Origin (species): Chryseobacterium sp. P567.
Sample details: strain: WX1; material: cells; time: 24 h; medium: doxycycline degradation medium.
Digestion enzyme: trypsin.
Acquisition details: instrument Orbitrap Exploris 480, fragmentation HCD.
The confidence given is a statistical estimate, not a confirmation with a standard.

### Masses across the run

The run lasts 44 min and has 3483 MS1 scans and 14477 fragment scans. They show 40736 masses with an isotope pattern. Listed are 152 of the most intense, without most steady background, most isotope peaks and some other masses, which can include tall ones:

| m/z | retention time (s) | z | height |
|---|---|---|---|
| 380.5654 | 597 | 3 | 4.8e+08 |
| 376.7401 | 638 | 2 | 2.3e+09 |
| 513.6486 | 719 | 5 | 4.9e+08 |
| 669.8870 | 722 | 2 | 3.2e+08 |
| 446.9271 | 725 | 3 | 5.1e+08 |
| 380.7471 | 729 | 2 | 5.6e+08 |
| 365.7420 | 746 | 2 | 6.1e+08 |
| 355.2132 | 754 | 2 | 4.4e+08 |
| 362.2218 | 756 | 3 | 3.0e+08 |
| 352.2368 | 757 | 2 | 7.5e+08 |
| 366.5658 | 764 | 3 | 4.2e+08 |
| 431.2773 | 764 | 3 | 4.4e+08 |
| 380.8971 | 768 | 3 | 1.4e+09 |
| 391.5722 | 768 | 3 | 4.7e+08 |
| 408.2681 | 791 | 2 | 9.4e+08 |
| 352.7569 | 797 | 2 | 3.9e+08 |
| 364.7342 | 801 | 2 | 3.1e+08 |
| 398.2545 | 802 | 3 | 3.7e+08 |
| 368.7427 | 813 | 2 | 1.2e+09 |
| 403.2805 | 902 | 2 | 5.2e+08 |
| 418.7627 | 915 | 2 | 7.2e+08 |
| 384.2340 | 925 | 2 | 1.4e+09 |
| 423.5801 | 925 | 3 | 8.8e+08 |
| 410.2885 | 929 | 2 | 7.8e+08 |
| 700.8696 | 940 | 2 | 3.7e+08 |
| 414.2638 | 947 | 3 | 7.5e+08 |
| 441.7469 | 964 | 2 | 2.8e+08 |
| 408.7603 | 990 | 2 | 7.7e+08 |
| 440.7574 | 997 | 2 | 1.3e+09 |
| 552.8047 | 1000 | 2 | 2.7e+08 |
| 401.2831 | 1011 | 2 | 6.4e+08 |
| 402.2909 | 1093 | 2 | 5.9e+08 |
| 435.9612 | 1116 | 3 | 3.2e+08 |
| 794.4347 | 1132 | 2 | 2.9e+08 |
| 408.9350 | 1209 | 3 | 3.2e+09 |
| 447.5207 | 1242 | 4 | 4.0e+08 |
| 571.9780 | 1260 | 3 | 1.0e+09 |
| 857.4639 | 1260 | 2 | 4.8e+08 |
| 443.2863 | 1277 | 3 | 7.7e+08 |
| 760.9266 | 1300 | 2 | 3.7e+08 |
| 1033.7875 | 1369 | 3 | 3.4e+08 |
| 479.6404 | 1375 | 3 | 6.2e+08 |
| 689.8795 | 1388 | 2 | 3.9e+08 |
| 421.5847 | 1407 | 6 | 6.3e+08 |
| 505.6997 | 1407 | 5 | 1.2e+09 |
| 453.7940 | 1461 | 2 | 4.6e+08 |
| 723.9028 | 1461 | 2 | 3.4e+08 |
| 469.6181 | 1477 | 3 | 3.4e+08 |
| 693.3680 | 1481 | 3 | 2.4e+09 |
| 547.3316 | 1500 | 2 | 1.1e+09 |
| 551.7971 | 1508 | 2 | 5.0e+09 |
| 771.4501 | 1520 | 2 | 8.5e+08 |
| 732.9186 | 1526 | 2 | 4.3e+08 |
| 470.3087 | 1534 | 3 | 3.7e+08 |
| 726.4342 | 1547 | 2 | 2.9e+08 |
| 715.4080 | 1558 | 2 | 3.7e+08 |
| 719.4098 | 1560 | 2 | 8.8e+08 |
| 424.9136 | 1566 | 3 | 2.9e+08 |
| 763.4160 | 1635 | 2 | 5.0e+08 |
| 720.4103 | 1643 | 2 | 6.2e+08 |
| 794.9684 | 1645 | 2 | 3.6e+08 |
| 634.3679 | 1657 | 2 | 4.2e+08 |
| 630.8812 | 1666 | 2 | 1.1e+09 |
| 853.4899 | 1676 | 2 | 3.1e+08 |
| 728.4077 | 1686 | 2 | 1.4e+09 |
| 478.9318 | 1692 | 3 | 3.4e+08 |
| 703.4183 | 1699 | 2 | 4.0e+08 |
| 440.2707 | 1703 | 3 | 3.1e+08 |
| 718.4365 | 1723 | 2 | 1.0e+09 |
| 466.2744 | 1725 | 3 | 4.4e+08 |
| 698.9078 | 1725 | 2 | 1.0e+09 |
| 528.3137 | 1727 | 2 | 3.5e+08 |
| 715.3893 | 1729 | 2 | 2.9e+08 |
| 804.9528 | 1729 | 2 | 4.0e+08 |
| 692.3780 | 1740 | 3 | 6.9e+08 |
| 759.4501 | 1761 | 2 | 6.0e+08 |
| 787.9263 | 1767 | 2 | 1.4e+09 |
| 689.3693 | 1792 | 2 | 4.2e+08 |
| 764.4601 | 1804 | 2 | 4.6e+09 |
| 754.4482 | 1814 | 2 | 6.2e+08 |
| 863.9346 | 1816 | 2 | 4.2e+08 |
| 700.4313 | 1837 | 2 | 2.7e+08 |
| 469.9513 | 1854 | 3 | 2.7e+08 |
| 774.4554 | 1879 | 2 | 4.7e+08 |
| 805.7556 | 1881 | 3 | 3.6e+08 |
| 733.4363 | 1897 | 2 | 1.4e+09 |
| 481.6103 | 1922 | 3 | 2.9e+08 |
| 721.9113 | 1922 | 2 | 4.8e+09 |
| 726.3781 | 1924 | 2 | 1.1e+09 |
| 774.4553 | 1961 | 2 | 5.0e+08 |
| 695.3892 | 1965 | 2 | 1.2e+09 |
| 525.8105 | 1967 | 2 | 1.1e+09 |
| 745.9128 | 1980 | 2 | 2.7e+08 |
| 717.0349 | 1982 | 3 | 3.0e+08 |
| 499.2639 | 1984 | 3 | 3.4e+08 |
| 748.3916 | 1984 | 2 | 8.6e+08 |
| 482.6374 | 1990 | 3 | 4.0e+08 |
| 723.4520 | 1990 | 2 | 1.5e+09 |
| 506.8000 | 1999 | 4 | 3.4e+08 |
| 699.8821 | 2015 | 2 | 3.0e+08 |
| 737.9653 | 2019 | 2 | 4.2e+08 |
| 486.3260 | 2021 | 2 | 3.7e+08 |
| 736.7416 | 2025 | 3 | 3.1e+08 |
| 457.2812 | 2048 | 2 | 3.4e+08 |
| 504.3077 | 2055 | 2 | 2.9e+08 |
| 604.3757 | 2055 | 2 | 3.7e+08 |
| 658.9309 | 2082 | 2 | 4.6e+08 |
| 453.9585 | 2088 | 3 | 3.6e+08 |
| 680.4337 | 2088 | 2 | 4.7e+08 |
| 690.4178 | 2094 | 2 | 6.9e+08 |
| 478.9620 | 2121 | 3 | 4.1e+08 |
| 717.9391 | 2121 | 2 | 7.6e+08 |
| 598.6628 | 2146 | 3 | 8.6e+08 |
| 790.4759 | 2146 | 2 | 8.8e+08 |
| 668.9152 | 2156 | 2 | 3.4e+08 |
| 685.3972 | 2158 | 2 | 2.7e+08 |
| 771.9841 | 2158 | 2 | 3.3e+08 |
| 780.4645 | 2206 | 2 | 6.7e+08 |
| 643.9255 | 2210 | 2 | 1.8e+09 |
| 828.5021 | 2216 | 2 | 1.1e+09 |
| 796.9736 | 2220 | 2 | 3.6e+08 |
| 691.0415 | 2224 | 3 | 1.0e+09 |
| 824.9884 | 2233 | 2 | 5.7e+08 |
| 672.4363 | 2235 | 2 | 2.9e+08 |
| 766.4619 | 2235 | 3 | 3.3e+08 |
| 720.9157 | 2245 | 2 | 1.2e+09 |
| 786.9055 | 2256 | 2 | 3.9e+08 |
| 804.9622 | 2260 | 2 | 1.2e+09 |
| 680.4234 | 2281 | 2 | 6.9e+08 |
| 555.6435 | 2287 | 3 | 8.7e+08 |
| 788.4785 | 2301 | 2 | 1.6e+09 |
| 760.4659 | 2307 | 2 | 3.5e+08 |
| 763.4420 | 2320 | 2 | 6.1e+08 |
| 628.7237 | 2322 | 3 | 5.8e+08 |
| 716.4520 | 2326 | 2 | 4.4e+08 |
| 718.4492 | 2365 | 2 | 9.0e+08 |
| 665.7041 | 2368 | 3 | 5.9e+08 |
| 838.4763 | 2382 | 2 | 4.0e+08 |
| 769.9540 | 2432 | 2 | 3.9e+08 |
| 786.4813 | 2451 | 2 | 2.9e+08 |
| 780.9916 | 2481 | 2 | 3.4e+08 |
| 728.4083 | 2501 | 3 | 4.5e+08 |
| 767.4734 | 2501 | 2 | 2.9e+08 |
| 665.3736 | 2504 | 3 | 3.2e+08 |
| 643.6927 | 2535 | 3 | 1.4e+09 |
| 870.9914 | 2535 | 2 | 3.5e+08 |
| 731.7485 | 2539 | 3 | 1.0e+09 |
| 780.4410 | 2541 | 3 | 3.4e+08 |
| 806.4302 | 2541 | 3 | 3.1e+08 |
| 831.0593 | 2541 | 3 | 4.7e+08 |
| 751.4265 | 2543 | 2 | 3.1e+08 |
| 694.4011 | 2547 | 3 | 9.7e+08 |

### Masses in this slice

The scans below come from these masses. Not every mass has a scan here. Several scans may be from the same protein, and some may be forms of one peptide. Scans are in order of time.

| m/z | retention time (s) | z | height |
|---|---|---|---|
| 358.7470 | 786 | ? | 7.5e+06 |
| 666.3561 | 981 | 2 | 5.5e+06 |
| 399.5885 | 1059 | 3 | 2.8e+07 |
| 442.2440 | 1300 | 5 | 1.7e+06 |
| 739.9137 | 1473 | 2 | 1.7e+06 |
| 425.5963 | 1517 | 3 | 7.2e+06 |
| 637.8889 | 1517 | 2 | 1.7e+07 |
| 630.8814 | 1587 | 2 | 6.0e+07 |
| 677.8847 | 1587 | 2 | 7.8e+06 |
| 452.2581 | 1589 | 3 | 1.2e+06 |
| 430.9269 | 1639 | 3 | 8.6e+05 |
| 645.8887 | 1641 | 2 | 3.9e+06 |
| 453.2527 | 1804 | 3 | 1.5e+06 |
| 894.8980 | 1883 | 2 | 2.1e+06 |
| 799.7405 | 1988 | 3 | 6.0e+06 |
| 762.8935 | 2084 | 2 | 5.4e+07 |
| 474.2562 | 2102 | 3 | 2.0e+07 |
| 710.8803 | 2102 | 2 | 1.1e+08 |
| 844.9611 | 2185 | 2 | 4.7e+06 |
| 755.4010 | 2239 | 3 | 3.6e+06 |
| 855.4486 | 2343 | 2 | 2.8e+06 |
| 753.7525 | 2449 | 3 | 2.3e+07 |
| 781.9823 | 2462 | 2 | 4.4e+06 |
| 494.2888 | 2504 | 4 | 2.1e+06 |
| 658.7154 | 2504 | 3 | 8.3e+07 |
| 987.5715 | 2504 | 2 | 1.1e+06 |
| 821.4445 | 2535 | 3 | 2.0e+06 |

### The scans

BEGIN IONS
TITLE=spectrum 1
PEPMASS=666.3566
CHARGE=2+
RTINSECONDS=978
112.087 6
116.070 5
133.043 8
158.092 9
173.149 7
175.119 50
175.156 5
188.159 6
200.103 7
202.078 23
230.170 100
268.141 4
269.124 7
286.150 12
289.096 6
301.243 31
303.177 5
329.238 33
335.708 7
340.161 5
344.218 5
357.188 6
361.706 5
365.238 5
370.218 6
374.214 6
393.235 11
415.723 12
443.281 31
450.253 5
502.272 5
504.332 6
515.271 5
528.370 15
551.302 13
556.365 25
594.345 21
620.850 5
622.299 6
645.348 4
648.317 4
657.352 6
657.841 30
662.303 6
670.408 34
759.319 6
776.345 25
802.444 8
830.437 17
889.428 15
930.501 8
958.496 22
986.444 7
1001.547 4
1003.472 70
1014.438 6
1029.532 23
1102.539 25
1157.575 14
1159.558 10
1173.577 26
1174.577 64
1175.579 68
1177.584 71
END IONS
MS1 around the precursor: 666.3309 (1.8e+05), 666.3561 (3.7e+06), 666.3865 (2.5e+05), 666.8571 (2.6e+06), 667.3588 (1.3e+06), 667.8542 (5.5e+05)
Peptide call: (tmt)-VNINC(cam)QAQR, near certain
Assigned peaks: 112.087 is Imm-R-NH3, 133.043 is Imm-C(cam), 158.092 is y1-NH3, 175.119 is y1, 200.103 is internal QA, 230.170 is intact tag, 286.150 is y2-NH3, 289.096 is internal C(cam)Q, 301.243 is a1, 303.177 is y2, 329.238 is b1, 357.188 is y3-NH3, 374.214 is y3, 443.281 is b2, 502.272 is y4, 528.370 is a3, 556.365 is b3, 657.352 is p-H2O++, 657.841 is p-NH3++, 662.303 is y5, 670.408 is b4, 759.319 is y6-NH3, 776.345 is y6, 802.444 is a5, 830.437 is b5, 889.428 is y7, 930.501 is a6, 958.496 is b6, 986.444 is y8-NH3, 1003.472 is y8, 1029.532 is b7

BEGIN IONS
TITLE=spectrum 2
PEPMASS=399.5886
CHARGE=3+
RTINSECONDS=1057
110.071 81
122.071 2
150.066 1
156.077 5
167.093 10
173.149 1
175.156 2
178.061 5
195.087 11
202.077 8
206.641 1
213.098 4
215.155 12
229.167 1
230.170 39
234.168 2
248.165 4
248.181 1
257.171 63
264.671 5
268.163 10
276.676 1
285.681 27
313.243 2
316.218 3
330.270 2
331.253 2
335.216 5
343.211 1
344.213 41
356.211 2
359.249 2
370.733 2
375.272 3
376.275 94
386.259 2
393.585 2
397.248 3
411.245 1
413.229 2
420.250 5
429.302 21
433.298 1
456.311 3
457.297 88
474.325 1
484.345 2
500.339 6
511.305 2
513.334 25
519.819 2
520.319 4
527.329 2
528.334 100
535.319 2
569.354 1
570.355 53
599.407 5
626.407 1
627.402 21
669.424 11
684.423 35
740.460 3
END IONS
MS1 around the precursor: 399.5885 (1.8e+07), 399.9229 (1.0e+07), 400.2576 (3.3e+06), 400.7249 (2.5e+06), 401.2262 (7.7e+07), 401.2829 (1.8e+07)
Peptide call: (tmt)-NIAVGHK(tmt), near certain
Assigned peaks: 110.071 is Imm-H, 167.093 is internal GH-CO, 195.087 is internal GH, 230.170 is intact tag, 257.171 is y2++, 285.681 is y3++, 316.218 is a1, 335.216 is y4++, 344.213 is b1, 359.249 is y1-NH3, 370.733 is y5++, 376.275 is y1, 393.585 is p-H2O+++, 411.245 is b6++, 429.302 is a2, 457.297 is b2, 500.339 is a3, 511.305 is b3-NH3, 513.334 is y2, 528.334 is b3, 570.355 is y3, 599.407 is a4, 627.402 is b4, 669.424 is y4, 684.423 is b5, 740.460 is y5

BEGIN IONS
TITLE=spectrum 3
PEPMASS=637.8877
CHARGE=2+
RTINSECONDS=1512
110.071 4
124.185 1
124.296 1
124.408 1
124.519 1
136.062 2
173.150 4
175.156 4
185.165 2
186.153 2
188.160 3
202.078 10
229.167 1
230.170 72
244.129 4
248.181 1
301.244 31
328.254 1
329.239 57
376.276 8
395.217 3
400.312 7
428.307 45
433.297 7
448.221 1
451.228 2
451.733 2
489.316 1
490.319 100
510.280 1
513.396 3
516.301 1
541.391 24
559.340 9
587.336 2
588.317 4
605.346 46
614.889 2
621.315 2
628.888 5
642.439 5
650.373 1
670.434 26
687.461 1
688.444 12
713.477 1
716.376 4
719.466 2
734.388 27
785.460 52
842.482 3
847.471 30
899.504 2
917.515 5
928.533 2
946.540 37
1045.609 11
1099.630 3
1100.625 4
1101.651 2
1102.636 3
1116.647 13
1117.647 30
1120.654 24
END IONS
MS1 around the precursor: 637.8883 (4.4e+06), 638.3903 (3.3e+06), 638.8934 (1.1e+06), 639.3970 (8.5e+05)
Peptide call: (tmt)-VVLEN(deam)GGK(tmt), near certain
Assigned peaks: 230.170 is intact tag, 301.244 is a1, 329.239 is b1, 376.276 is y1, 400.312 is a2, 428.307 is b2, 433.297 is y2, 490.319 is y3, 513.396 is a3, 541.391 is b3, 587.336 is y4-H2O, 588.317 is y4-NH3, 605.346 is y4, 628.888 is p-H2O++, 642.439 is a4, 670.434 is b4, 716.376 is y5-H2O, 734.388 is y5, 785.460 is b5, 842.482 is b6, 847.471 is y6, 899.504 is b7, 928.533 is y7-H2O, 946.540 is y7

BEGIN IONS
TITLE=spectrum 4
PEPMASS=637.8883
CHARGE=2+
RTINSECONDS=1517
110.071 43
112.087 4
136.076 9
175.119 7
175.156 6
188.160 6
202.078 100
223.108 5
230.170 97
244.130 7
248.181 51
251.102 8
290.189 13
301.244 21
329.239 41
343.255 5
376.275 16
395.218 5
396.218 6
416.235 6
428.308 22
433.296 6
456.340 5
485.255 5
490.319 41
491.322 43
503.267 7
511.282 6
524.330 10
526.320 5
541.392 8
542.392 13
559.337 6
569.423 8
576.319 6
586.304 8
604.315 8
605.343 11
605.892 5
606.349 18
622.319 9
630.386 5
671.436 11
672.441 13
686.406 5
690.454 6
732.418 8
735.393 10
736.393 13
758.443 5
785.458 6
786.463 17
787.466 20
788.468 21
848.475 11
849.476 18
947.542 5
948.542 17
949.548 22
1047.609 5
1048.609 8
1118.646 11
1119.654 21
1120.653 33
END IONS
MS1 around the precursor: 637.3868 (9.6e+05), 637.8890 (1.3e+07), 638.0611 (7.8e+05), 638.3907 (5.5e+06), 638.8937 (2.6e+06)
The same precursor as scan 3 and at about the same time. Shared peaks include that scan's b1, b2, b3, b5, y1, y2, y3 and y4.
Peptide call: (tmt)-VVLEN(deam)GGK(tmt), near certain
Assigned peaks: 230.170 is intact tag, 301.244 is a1, 329.239 is b1, 376.275 is y1, 428.308 is b2, 433.296 is y2, 490.319 is y3, 541.392 is b3, 605.343 is y4, 785.458 is b5

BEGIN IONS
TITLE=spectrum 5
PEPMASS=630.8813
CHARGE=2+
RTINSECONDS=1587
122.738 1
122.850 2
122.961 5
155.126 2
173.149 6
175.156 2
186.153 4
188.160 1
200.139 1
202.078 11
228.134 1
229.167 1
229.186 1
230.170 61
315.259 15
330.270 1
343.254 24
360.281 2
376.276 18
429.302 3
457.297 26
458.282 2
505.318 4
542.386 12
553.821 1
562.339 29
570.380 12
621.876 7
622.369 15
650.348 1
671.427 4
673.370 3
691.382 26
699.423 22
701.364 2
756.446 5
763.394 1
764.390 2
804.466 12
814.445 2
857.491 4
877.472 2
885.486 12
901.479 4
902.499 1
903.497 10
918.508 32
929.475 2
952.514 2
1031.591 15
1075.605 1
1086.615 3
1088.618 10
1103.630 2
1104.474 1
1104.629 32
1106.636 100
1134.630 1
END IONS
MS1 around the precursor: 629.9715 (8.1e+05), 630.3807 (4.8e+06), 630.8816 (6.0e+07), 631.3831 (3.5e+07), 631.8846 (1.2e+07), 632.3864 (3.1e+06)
Peptide call: (tmt)-LNLEGEK(tmt), toss-up; alternatively (tmt)-LNLEEGK(tmt), long shot
Assigned peaks, assuming the first: 200.139 is internal NL-CO, 228.134 is internal NL, 230.170 is intact tag, 315.259 is a1, 343.254 is b1, 376.276 is y1, 429.302 is a2, 457.297 is b2, 505.318 is y2, 542.386 is a3, 562.339 is y3, 570.380 is b3, 621.876 is p-H2O++, 622.369 is p-NH3++, 671.427 is a4, 673.370 is y4-H2O, 691.382 is y4, 699.423 is b4, 756.446 is b5, 804.466 is y5, 857.491 is a6, 885.486 is b6, 901.479 is y6-NH3, 918.508 is y6

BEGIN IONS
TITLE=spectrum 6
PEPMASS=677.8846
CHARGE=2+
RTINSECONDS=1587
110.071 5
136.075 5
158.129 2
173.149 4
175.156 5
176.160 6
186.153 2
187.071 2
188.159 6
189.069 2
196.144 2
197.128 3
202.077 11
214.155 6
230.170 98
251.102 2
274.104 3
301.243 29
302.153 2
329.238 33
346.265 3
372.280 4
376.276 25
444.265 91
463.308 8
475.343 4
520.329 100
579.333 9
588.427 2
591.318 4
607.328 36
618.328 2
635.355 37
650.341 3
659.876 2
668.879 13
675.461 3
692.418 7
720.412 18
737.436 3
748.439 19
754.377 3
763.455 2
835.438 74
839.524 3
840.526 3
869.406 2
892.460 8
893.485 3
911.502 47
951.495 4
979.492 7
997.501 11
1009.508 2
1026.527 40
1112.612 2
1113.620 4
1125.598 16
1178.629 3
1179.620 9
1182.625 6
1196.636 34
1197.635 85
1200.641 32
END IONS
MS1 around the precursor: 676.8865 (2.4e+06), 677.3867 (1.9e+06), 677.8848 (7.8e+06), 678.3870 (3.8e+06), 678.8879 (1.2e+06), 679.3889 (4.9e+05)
Peptide call: (tmt)-VDYIDGSK(tmt), near certain
Assigned peaks: 136.075 is Imm-Y, 230.170 is intact tag, 301.243 is a1, 329.238 is b1, 376.276 is y1, 444.265 is b2, 463.308 is y2, 520.329 is y3, 579.333 is a3, 607.328 is b3, 618.328 is y4-NH3, 635.355 is y4, 668.879 is p-H2O++, 692.418 is a4, 720.412 is b4, 748.439 is y5, 835.438 is b5, 892.460 is b6, 893.485 is y6-H2O, 911.502 is y6, 951.495 is a7, 979.492 is b7, 1009.508 is y7-NH3, 1026.527 is y7

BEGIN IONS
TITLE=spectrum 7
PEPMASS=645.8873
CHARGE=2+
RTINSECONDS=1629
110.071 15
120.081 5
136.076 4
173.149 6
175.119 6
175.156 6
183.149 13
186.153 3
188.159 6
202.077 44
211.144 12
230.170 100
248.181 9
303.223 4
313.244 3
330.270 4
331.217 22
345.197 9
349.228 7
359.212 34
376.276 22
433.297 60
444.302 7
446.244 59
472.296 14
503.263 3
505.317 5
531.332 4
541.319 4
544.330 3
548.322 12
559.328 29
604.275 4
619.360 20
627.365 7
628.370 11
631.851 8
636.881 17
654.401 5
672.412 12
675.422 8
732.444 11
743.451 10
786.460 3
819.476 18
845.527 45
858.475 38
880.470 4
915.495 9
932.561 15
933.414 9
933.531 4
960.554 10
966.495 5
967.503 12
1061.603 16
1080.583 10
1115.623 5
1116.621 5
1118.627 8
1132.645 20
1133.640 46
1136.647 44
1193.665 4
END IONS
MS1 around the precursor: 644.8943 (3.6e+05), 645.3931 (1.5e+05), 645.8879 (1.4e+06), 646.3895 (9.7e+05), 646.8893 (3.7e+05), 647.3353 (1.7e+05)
Peptide call: (tmt)-ELSIADGK(tmt), near certain
Assigned peaks: 230.170 is intact tag, 331.217 is a1, 359.212 is b1, 376.276 is y1, 433.297 is y2, 444.302 is a2, 472.296 is b2, 531.332 is a3, 541.319 is b3-H2O, 548.322 is y3, 559.328 is b3, 619.360 is y4, 636.881 is p-H2O++, 654.401 is b4-H2O, 672.412 is b4, 732.444 is y5, 743.451 is b5, 819.476 is y6, 858.475 is b6, 915.495 is b7, 932.561 is y7

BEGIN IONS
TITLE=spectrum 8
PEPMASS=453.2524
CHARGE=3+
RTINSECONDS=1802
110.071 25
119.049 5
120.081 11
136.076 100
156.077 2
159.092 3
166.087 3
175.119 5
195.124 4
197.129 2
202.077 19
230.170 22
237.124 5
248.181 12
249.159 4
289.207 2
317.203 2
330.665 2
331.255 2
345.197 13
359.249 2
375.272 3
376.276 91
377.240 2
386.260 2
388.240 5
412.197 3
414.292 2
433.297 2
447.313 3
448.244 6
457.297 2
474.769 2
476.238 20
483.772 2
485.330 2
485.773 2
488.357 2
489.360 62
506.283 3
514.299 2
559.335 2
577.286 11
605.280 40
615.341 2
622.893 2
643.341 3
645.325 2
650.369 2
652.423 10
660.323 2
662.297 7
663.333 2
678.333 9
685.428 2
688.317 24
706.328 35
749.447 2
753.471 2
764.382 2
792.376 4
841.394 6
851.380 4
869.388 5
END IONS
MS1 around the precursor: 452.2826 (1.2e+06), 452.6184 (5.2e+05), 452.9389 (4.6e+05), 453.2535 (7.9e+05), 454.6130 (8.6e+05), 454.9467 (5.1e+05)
Peptide call: (tmt)-DMETYLK(tmt), very likely
Assigned peaks: 136.076 is Imm-Y, 230.170 is intact tag, 317.203 is a1, 345.197 is b1, 359.249 is y1-NH3, 376.276 is y1, 377.240 is y4++, 448.244 is a2, 476.238 is b2, 489.360 is y2, 577.286 is a3, 605.280 is b3, 652.423 is y3, 678.333 is a4, 688.317 is b4-H2O, 706.328 is b4, 753.471 is y4, 841.394 is a5, 851.380 is b5-H2O, 869.388 is b5

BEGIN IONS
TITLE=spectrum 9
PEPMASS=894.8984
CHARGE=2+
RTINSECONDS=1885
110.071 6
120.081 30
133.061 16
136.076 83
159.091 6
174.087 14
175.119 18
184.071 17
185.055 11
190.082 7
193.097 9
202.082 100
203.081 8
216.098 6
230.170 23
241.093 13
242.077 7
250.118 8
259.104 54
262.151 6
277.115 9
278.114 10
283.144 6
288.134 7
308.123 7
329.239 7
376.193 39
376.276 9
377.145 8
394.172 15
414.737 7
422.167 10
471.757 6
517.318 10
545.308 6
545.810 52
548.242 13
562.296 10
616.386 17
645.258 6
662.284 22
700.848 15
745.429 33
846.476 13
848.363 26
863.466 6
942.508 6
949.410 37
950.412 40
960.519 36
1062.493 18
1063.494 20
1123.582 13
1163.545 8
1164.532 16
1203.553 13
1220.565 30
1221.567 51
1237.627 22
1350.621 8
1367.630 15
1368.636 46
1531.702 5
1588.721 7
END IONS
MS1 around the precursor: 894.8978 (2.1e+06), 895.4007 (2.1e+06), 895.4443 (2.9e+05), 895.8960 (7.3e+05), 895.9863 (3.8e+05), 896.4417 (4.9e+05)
Peptide call: NSGYFGTLTWNGDNSR, near certain
Assigned peaks: 120.081 is Imm-F, 136.076 is Imm-Y, 159.091 is Imm-W, 174.087 is a2, 175.119 is y1, 184.071 is b2-H2O, 185.055 is b2-NH3, 202.082 is b2, 241.093 is b3-H2O, 242.077 is b3-NH3, 259.104 is b3, 262.151 is y2, 288.134 is internal TW, 308.123 is internal SGY, 376.193 is y3, 394.172 is a4, 422.167 is b4, 548.242 is y5, 645.258 is y6-NH3, 662.284 is y6, 848.363 is y7, 949.410 is y8, 950.412 is y8 isotope, 1062.493 is y9, 1063.494 is y9 isotope, 1163.545 is y10, 1220.565 is y11, 1367.630 is y12

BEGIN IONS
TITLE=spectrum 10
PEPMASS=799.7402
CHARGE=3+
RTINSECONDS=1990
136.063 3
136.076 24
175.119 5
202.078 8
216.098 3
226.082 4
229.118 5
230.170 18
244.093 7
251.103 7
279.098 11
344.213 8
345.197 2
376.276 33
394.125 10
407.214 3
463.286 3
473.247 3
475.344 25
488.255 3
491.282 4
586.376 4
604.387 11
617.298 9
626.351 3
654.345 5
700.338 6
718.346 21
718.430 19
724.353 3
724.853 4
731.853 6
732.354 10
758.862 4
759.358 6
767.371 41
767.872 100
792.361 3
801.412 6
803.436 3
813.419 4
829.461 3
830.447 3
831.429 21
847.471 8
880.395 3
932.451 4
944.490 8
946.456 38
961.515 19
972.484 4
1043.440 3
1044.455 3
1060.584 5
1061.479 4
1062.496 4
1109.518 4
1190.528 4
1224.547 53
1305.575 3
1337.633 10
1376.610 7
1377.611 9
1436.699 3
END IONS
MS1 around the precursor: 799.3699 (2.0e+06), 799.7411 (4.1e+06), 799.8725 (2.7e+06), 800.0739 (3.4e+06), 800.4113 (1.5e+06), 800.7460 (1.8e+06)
Peptide call: (tmt)-EEETIDYDLVNENEVK(tmt), near certain
Assigned peaks: 136.076 is Imm-Y, 216.098 is internal NE-CO, 226.082 is internal NE-H2O, 229.118 is internal ID, 230.170 is intact tag, 244.093 is internal NE, 251.103 is internal DY-CO, 279.098 is internal DY, 376.276 is y1, 394.125 is internal DYD, 475.344 is y2, 488.255 is b2, 586.376 is y3-H2O, 604.387 is y3, 617.298 is b3, 700.338 is b4-H2O, 718.346 is b4, 718.430 is y4, 803.436 is a5, 813.419 is b5-H2O, 829.461 is y5-H2O, 830.447 is y5-NH3, 831.429 is b5, 847.471 is y5, 944.490 is y6-NH3, 946.456 is b6, 961.515 is y6, 1060.584 is y7, 1109.518 is b7, 1224.547 is b8, 1337.633 is b9, 1436.699 is b10

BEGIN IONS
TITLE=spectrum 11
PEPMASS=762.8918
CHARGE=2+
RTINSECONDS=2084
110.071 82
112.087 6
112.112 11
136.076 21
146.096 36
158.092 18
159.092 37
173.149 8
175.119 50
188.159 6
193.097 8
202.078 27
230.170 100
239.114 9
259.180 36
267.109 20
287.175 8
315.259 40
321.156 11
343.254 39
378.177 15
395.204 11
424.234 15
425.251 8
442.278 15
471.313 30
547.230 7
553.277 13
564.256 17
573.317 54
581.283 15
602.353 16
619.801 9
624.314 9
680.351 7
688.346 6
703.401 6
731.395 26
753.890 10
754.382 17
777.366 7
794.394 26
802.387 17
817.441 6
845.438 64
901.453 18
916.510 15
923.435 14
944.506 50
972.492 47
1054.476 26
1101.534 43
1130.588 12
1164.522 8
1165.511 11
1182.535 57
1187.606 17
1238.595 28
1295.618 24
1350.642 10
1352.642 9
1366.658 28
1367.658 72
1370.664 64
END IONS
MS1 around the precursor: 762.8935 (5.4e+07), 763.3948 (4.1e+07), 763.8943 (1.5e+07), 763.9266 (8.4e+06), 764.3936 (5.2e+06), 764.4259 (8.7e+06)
Peptide call: (tmt)-IQMENVWGYR, near certain
Assigned peaks: 112.087 is Imm-R-NH3, 136.076 is Imm-Y, 158.092 is y1-NH3, 159.092 is Imm-W, 175.119 is y1, 230.170 is intact tag, 315.259 is a1, 321.156 is y2-NH3, 343.254 is b1, 378.177 is y3-NH3, 395.204 is y3, 471.313 is b2, 564.256 is y4-NH3, 581.283 is y4, 602.353 is b3, 680.351 is y5, 703.401 is a4, 731.395 is b4, 753.890 is p-H2O++, 754.382 is p-NH3++, 777.366 is y6-NH3, 794.394 is y6, 817.441 is a5, 845.438 is b5, 916.510 is a6, 923.435 is y7, 944.506 is b6, 1054.476 is y8, 1130.588 is b7, 1164.522 is y9-H2O, 1165.511 is y9-NH3, 1182.535 is y9, 1187.606 is b8

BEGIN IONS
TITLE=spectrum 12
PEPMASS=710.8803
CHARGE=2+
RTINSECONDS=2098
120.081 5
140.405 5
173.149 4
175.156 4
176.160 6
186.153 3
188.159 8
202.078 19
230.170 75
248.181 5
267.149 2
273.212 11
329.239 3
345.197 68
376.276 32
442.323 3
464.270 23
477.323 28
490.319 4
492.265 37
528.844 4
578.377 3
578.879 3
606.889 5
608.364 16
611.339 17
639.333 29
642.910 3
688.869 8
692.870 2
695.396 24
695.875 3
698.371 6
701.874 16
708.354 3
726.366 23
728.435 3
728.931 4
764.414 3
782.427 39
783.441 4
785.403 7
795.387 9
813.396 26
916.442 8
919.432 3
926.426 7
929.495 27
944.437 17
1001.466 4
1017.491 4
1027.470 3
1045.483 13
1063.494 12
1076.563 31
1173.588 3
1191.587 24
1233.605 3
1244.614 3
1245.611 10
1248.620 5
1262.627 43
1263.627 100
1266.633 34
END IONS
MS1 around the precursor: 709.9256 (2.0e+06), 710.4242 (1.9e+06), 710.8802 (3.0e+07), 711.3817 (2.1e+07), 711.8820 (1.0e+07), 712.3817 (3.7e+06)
Peptide call: (tmt)-DFFSSMTK(tmt), near certain
Assigned peaks: 120.081 is Imm-F, 230.170 is intact tag, 345.197 is b1, 376.276 is y1, 464.270 is a2, 477.323 is y2, 492.265 is b2, 608.364 is y3, 611.339 is a3, 639.333 is b3, 695.396 is y4, 698.371 is a4, 701.874 is p-H2O++, 708.354 is b4-H2O, 726.366 is b4, 764.414 is y5-H2O, 782.427 is y5, 785.403 is a5, 795.387 is b5-H2O, 813.396 is b5, 916.442 is a6, 926.426 is b6-H2O, 929.495 is y6, 944.437 is b6, 1017.491 is a7, 1027.470 is b7-H2O, 1045.483 is b7, 1076.563 is y7

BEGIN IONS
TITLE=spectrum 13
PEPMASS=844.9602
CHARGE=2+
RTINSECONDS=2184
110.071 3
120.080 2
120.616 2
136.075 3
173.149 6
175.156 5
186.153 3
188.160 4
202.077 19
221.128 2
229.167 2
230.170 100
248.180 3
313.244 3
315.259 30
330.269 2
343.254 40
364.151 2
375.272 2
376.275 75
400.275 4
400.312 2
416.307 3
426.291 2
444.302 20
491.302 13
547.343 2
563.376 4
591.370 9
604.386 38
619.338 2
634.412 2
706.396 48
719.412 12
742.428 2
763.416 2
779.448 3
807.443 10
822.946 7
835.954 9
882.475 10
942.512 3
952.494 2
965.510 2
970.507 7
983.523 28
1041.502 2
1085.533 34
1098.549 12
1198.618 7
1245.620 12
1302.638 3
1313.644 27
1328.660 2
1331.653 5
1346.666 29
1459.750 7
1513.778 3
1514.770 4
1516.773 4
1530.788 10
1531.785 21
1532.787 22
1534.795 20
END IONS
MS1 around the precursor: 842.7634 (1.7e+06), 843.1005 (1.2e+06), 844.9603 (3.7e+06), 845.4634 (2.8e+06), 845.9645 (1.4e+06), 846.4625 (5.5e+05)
Peptide call: (tmt)-ITFDTYDLDK(tmt), near certain
Assigned peaks: 120.080 is Imm-F, 136.075 is Imm-Y, 230.170 is intact tag, 315.259 is a1, 343.254 is b1, 364.151 is internal TFD, 376.275 is y1, 416.307 is a2, 426.291 is b2-H2O, 444.302 is b2, 491.302 is y2, 563.376 is a3, 591.370 is b3, 604.386 is y3, 706.396 is b4, 719.412 is y4, 779.448 is a5, 807.443 is b5, 835.954 is p-H2O++, 882.475 is y5, 942.512 is a6, 952.494 is b6-H2O, 965.510 is y6-H2O, 970.507 is b6, 983.523 is y6, 1085.533 is b7, 1098.549 is y7, 1198.618 is b8, 1245.620 is y8, 1313.644 is b9, 1328.660 is y9-H2O, 1346.666 is y9

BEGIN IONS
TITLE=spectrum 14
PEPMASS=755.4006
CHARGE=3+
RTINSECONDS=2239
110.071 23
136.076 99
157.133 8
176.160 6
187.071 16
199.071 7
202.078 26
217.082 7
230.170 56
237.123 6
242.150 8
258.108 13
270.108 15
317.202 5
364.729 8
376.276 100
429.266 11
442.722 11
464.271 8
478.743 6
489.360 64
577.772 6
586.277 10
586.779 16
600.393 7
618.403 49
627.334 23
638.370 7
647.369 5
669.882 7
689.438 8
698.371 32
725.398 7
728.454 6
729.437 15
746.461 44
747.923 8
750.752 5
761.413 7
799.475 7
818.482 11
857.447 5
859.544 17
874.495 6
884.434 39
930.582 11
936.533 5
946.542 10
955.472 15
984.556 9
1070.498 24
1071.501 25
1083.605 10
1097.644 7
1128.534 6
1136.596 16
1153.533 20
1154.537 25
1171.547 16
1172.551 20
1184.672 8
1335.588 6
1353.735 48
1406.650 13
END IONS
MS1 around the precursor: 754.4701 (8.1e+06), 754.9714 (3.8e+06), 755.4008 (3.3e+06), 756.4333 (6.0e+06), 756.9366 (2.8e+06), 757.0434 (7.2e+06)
Peptide call: (tmt)-SFYAGEADTYAIQELK(tmt), near certain
Assigned peaks: 136.076 is Imm-Y, 187.071 is internal GE, 199.071 is internal DT-H2O, 217.082 is internal DT, 230.170 is intact tag, 242.150 is internal IQ, 258.108 is internal QE, 317.202 is b1, 364.729 is y4-H2O++, 376.276 is y1, 464.271 is b2, 489.360 is y2, 600.393 is y3-H2O, 618.403 is y3, 627.334 is b3, 698.371 is b4, 728.454 is y4-H2O, 729.437 is y4-NH3, 746.461 is y4, 859.544 is y5, 884.434 is b6, 930.582 is y6, 955.472 is b7, 1070.498 is b8, 1071.501 is b8 isotope, 1153.533 is b9-H2O, 1154.537 is b9-H2O isotope, 1171.547 is b9, 1172.551 is b9 isotope

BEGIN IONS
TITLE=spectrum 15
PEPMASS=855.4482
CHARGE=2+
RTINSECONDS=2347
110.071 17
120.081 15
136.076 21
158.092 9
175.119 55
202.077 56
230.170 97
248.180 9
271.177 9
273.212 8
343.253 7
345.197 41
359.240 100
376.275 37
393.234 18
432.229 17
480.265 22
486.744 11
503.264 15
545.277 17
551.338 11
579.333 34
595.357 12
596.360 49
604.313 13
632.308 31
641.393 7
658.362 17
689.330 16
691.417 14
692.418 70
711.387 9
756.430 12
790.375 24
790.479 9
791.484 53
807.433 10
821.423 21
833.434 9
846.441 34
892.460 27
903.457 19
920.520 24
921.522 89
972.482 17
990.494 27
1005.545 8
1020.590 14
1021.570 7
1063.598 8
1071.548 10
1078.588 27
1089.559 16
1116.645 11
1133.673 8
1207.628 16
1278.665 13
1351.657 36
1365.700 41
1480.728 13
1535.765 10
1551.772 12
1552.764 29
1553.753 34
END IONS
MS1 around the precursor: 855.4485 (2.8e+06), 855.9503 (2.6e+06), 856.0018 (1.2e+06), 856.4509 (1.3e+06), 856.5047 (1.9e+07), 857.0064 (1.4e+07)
Peptide call: (tmt)-DSAEGTLSVFDALR, near certain
Assigned peaks: 120.081 is Imm-F, 158.092 is y1-NH3, 175.119 is y1, 230.170 is intact tag, 271.177 is y2-NH3, 345.197 is b1, 359.240 is y3, 432.229 is b2, 503.264 is b3, 604.313 is y11++, 632.308 is b4, 689.330 is b5, 790.375 is b6, 807.433 is y7, 846.441 is p-H2O++, 903.457 is b7, 920.520 is y8, 972.482 is b8-H2O, 990.494 is b8, 1021.570 is y9, 1071.548 is b9-H2O, 1078.588 is y10, 1089.559 is b9, 1207.628 is y11, 1278.665 is y12, 1351.657 is b11, 1365.700 is y13, 1535.765 is b13

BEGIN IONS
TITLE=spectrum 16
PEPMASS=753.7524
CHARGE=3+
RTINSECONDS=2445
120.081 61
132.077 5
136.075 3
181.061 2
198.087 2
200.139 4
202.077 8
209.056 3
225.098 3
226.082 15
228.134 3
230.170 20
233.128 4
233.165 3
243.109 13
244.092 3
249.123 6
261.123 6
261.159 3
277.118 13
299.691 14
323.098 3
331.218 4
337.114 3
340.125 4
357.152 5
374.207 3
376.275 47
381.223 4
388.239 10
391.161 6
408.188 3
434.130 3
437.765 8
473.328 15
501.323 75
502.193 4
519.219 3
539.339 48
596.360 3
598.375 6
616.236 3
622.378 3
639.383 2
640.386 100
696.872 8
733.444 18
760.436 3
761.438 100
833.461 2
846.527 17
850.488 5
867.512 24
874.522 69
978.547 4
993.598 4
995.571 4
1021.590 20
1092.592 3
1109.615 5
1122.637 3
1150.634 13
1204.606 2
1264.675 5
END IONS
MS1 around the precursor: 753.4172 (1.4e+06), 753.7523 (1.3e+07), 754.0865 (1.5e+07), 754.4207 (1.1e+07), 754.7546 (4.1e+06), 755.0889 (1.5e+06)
Peptide call: (tmt)-TGLPYIFENQNITYK(tmt), near certain
Assigned peaks: 120.081 is Imm-F, 136.075 is Imm-Y, 200.139 is internal NI-CO, 226.082 is internal EN-H2O, 228.134 is internal NI, 230.170 is intact tag, 233.128 is internal PY-CO, 233.165 is internal IF-CO, 243.109 is internal NQ, 244.092 is internal EN, 249.123 is internal FE-CO, 261.123 is internal PY, 261.159 is internal IF, 277.118 is internal FE, 331.218 is b1, 357.152 is internal NQN, 374.207 is internal LPY, 376.275 is y1, 388.239 is b2, 391.161 is internal FEN, 473.328 is a3, 501.323 is b3, 519.219 is internal FENQ, 539.339 is y2, 598.375 is b4, 622.378 is y3-H2O, 640.386 is y3, 733.444 is a5, 761.438 is b5, 846.527 is a6, 850.488 is y5-NH3, 867.512 is y5, 874.522 is b6, 978.547 is y6-NH3, 993.598 is a7, 995.571 is y6, 1021.590 is b7, 1092.592 is y7-NH3, 1109.615 is y7, 1122.637 is a8, 1150.634 is b8, 1264.675 is b9

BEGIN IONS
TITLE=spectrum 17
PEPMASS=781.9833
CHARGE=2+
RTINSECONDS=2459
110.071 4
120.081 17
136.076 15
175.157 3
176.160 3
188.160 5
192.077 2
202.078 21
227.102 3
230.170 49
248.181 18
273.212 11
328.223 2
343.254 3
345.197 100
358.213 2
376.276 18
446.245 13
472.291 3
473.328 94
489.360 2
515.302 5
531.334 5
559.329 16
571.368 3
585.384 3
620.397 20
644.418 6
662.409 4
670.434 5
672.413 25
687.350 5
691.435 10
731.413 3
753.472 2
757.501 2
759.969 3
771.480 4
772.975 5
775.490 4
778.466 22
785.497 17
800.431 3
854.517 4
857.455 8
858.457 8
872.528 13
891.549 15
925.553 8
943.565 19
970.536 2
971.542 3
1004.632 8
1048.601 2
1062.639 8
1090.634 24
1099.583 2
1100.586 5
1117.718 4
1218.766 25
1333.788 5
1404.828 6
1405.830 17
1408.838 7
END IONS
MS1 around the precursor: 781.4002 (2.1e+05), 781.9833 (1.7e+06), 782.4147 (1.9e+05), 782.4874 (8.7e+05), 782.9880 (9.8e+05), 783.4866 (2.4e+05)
Peptide call: (tmt)-N(deam)TILLSAFPK(tmt), near certain
Assigned peaks: 120.081 is Imm-F, 230.170 is intact tag, 328.223 is internal TIL, 345.197 is b1, 376.276 is y1, 446.245 is b2, 473.328 is y2, 531.334 is a3, 559.329 is b3, 620.397 is y3, 644.418 is a4, 672.413 is b4, 691.435 is y4, 757.501 is a5, 772.975 is p-H2O++, 778.466 is y5, 785.497 is b5, 854.517 is b6-H2O, 872.528 is b6, 891.549 is y6, 925.553 is b7-H2O, 943.565 is b7, 1004.632 is y7, 1062.639 is a8, 1090.634 is b8, 1117.718 is y8, 1218.766 is y9

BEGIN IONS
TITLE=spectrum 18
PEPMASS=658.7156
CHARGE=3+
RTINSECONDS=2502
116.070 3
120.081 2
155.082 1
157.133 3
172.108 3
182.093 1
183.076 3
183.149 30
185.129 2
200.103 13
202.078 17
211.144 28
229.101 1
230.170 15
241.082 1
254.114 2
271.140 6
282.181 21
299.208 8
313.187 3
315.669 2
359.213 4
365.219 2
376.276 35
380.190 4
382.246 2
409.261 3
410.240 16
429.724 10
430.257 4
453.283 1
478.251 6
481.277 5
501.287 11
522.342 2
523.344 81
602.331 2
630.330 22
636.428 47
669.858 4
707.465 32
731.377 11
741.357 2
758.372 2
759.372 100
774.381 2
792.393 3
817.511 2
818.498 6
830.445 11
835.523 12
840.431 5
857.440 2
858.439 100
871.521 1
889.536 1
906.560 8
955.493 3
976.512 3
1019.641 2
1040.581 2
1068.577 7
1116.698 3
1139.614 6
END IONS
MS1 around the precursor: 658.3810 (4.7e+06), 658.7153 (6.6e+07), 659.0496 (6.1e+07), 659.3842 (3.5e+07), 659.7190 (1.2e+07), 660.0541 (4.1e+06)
Peptide call: (tmt)-EAAEEVPLAQAIFK(tmt), near certain
Assigned peaks: 120.081 is Imm-F, 157.133 is internal LA-CO, 172.108 is internal AQ-CO, 183.149 is internal PL-CO, 185.129 is internal LA, 200.103 is internal AQ, 211.144 is internal PL, 230.170 is intact tag, 271.140 is internal AQA, 282.181 is internal PLA, 313.187 is internal LAQ, 359.213 is b1, 376.276 is y1, 410.240 is internal PLAQ, 481.277 is internal PLAQA, 501.287 is b3, 523.344 is y2, 602.331 is a4, 630.330 is b4, 636.428 is y3, 707.465 is y4, 731.377 is a5, 741.357 is b5-H2O, 759.372 is b5, 818.498 is y5-NH3, 830.445 is a6, 835.523 is y5, 840.431 is b6-H2O, 858.439 is b6, 889.536 is y6-NH3, 906.560 is y6, 955.493 is b7, 1019.641 is y7, 1040.581 is a8, 1068.577 is b8, 1116.698 is y8, 1139.614 is b9

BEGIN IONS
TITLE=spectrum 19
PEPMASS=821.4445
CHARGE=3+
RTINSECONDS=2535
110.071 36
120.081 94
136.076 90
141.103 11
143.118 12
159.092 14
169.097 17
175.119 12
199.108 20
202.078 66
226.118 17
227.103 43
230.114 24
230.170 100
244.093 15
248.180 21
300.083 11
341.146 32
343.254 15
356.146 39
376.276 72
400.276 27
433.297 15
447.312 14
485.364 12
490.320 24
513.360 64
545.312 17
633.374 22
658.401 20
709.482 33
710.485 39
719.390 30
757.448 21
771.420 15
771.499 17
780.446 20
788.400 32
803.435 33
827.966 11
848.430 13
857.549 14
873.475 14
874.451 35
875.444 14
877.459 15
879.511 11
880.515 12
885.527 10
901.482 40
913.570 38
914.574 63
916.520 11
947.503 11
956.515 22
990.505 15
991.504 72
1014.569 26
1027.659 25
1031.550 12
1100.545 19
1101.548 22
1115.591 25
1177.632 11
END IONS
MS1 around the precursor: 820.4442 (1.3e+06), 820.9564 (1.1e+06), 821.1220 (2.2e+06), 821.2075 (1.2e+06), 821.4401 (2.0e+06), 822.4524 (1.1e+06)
Peptide call: (tmt)-ISDILNEYVAPAVENDGGK(tmt), near certain
Assigned peaks: 136.076 is Imm-Y, 230.170 is intact tag, 343.254 is b1, 376.276 is y1, 433.297 is y2, 490.320 is y3, 545.312 is b3, 658.401 is b4, 719.390 is y5, 848.430 is y6, 885.527 is b6, 947.503 is y7, 1014.569 is b7, 1115.591 is y9, 1177.632 is b8

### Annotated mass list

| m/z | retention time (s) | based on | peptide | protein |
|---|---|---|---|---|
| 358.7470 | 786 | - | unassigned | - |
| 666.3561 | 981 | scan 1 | (tmt)-VNINC(cam)QAQR | NADP-dependent glyceraldehyde-3-phosphate dehydrogenase (A0A411DMF2) |
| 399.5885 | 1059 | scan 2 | (tmt)-NIAVGHK(tmt) | Replicative DNA helicase (A0A0N1KU33) |
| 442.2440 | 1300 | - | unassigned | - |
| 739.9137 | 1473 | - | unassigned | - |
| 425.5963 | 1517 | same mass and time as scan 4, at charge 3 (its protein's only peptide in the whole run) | (tmt)-VVLEN(deam)GGK(tmt) | Hydroxymethylbilane synthase (A0A411DRJ4) (rests on one peptide) |
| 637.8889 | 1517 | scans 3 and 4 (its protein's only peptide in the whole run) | (tmt)-VVLEN(deam)GGK(tmt) | Hydroxymethylbilane synthase (A0A411DRJ4) (rests on one peptide) |
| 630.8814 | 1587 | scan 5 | (tmt)-LNLEGEK(tmt) (uncertain) | - |
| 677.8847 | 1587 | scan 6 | (tmt)-VDYIDGSK(tmt) | M penetrans family 1 protein (A0AAD1DXD3) |
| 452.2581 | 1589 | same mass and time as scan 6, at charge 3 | (tmt)-VDYIDGSK(tmt) | M penetrans family 1 protein (A0AAD1DXD3) |
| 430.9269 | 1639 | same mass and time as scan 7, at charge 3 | (tmt)-ELSIADGK(tmt) | Replicative DNA helicase (A0A0N1KU33) |
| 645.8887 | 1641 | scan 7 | (tmt)-ELSIADGK(tmt) | Replicative DNA helicase (A0A0N1KU33) |
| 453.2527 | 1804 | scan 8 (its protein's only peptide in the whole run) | (tmt)-DMETYLK(tmt) | trpB (rests on one peptide) |
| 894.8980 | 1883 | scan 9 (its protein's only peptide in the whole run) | NSGYFGTLTWNGDNSR | Cell shape-determining protein MreC (A0A0N1KST2) (rests on one peptide) |
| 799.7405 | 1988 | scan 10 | (tmt)-EEETIDYDLVNENEVK(tmt) | tRNA pseudouridine synthase C (A0A411DRJ8) |
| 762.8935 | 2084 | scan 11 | (tmt)-IQMENVWGYR | S9 family peptidase (A0A411DKF9) |
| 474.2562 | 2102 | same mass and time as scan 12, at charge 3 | (tmt)-DFFSSMTK(tmt) | M penetrans family 1 protein (A0AAD1DXD3) |
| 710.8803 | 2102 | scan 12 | (tmt)-DFFSSMTK(tmt) | M penetrans family 1 protein (A0AAD1DXD3) |
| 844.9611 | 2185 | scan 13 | (tmt)-ITFDTYDLDK(tmt) | S9 family peptidase (A0A411DKF9) |
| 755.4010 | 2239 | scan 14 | (tmt)-SFYAGEADTYAIQELK(tmt) | tRNA pseudouridine synthase C (A0A411DRJ8) |
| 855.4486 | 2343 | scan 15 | (tmt)-DSAEGTLSVFDALR | NADP-dependent glyceraldehyde-3-phosphate dehydrogenase (A0A411DMF2) |
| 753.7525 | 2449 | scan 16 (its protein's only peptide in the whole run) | (tmt)-TGLPYIFENQNITYK(tmt) | Uncharacterized protein (A0A411DKH6) (rests on one peptide) |
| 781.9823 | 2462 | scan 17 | (tmt)-N(deam)TILLSAFPK(tmt) | M penetrans family 1 protein (A0AAD1DXD3) |
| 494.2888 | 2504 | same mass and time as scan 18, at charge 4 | (tmt)-EAAEEVPLAQAIFK(tmt) | NifU family protein (A0A411DK67) |
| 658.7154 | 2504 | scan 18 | (tmt)-EAAEEVPLAQAIFK(tmt) | NifU family protein (A0A411DK67) |
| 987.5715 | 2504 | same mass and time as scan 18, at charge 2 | (tmt)-EAAEEVPLAQAIFK(tmt) | NifU family protein (A0A411DK67) |
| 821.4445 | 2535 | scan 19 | (tmt)-ISDILNEYVAPAVENDGGK(tmt) | NifU family protein (A0A411DK67) |

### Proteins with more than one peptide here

- Scans 1 and 15: 2 peptides of NADP-dependent glyceraldehyde-3-phosphate dehydrogenase (EU348_10230, A0A411DMF2, Chryseobacterium indologenes). These scans cover residues 472-480 and 492-505 of its 543 residues.
- Scans 2 and 7: 2 peptides of Replicative DNA helicase (AOB46_07955, A0A0N1KU33, Chryseobacterium indologenes). These scans cover residues 18-25 and 242-248 of its 529 residues.
- Scans 6, 12 and 17: 3 peptides of M penetrans family 1 protein (EG352_16330, A0AAD1DXD3, Chryseobacterium indologenes). These scans cover residues 31-46 and 126-135 of its 164 residues.
- Scans 10 and 14: 2 peptides of tRNA pseudouridine synthase C (EU348_17930, A0A411DRJ8, Chryseobacterium indologenes). These scans cover residues 25-40 and 96-111 of its 235 residues.
- Scans 11 and 13: 2 peptides of S9 family peptidase (EU348_06390, A0A411DKF9, Chryseobacterium indologenes). These scans cover residues 568-577 and 616-625 of its 964 residues.
- Scans 18 and 19: 2 peptides of NifU family protein (EU348_05985, A0A411DK67, Chryseobacterium indologenes). These scans cover residues 133-146 and 219-237 of its 292 residues.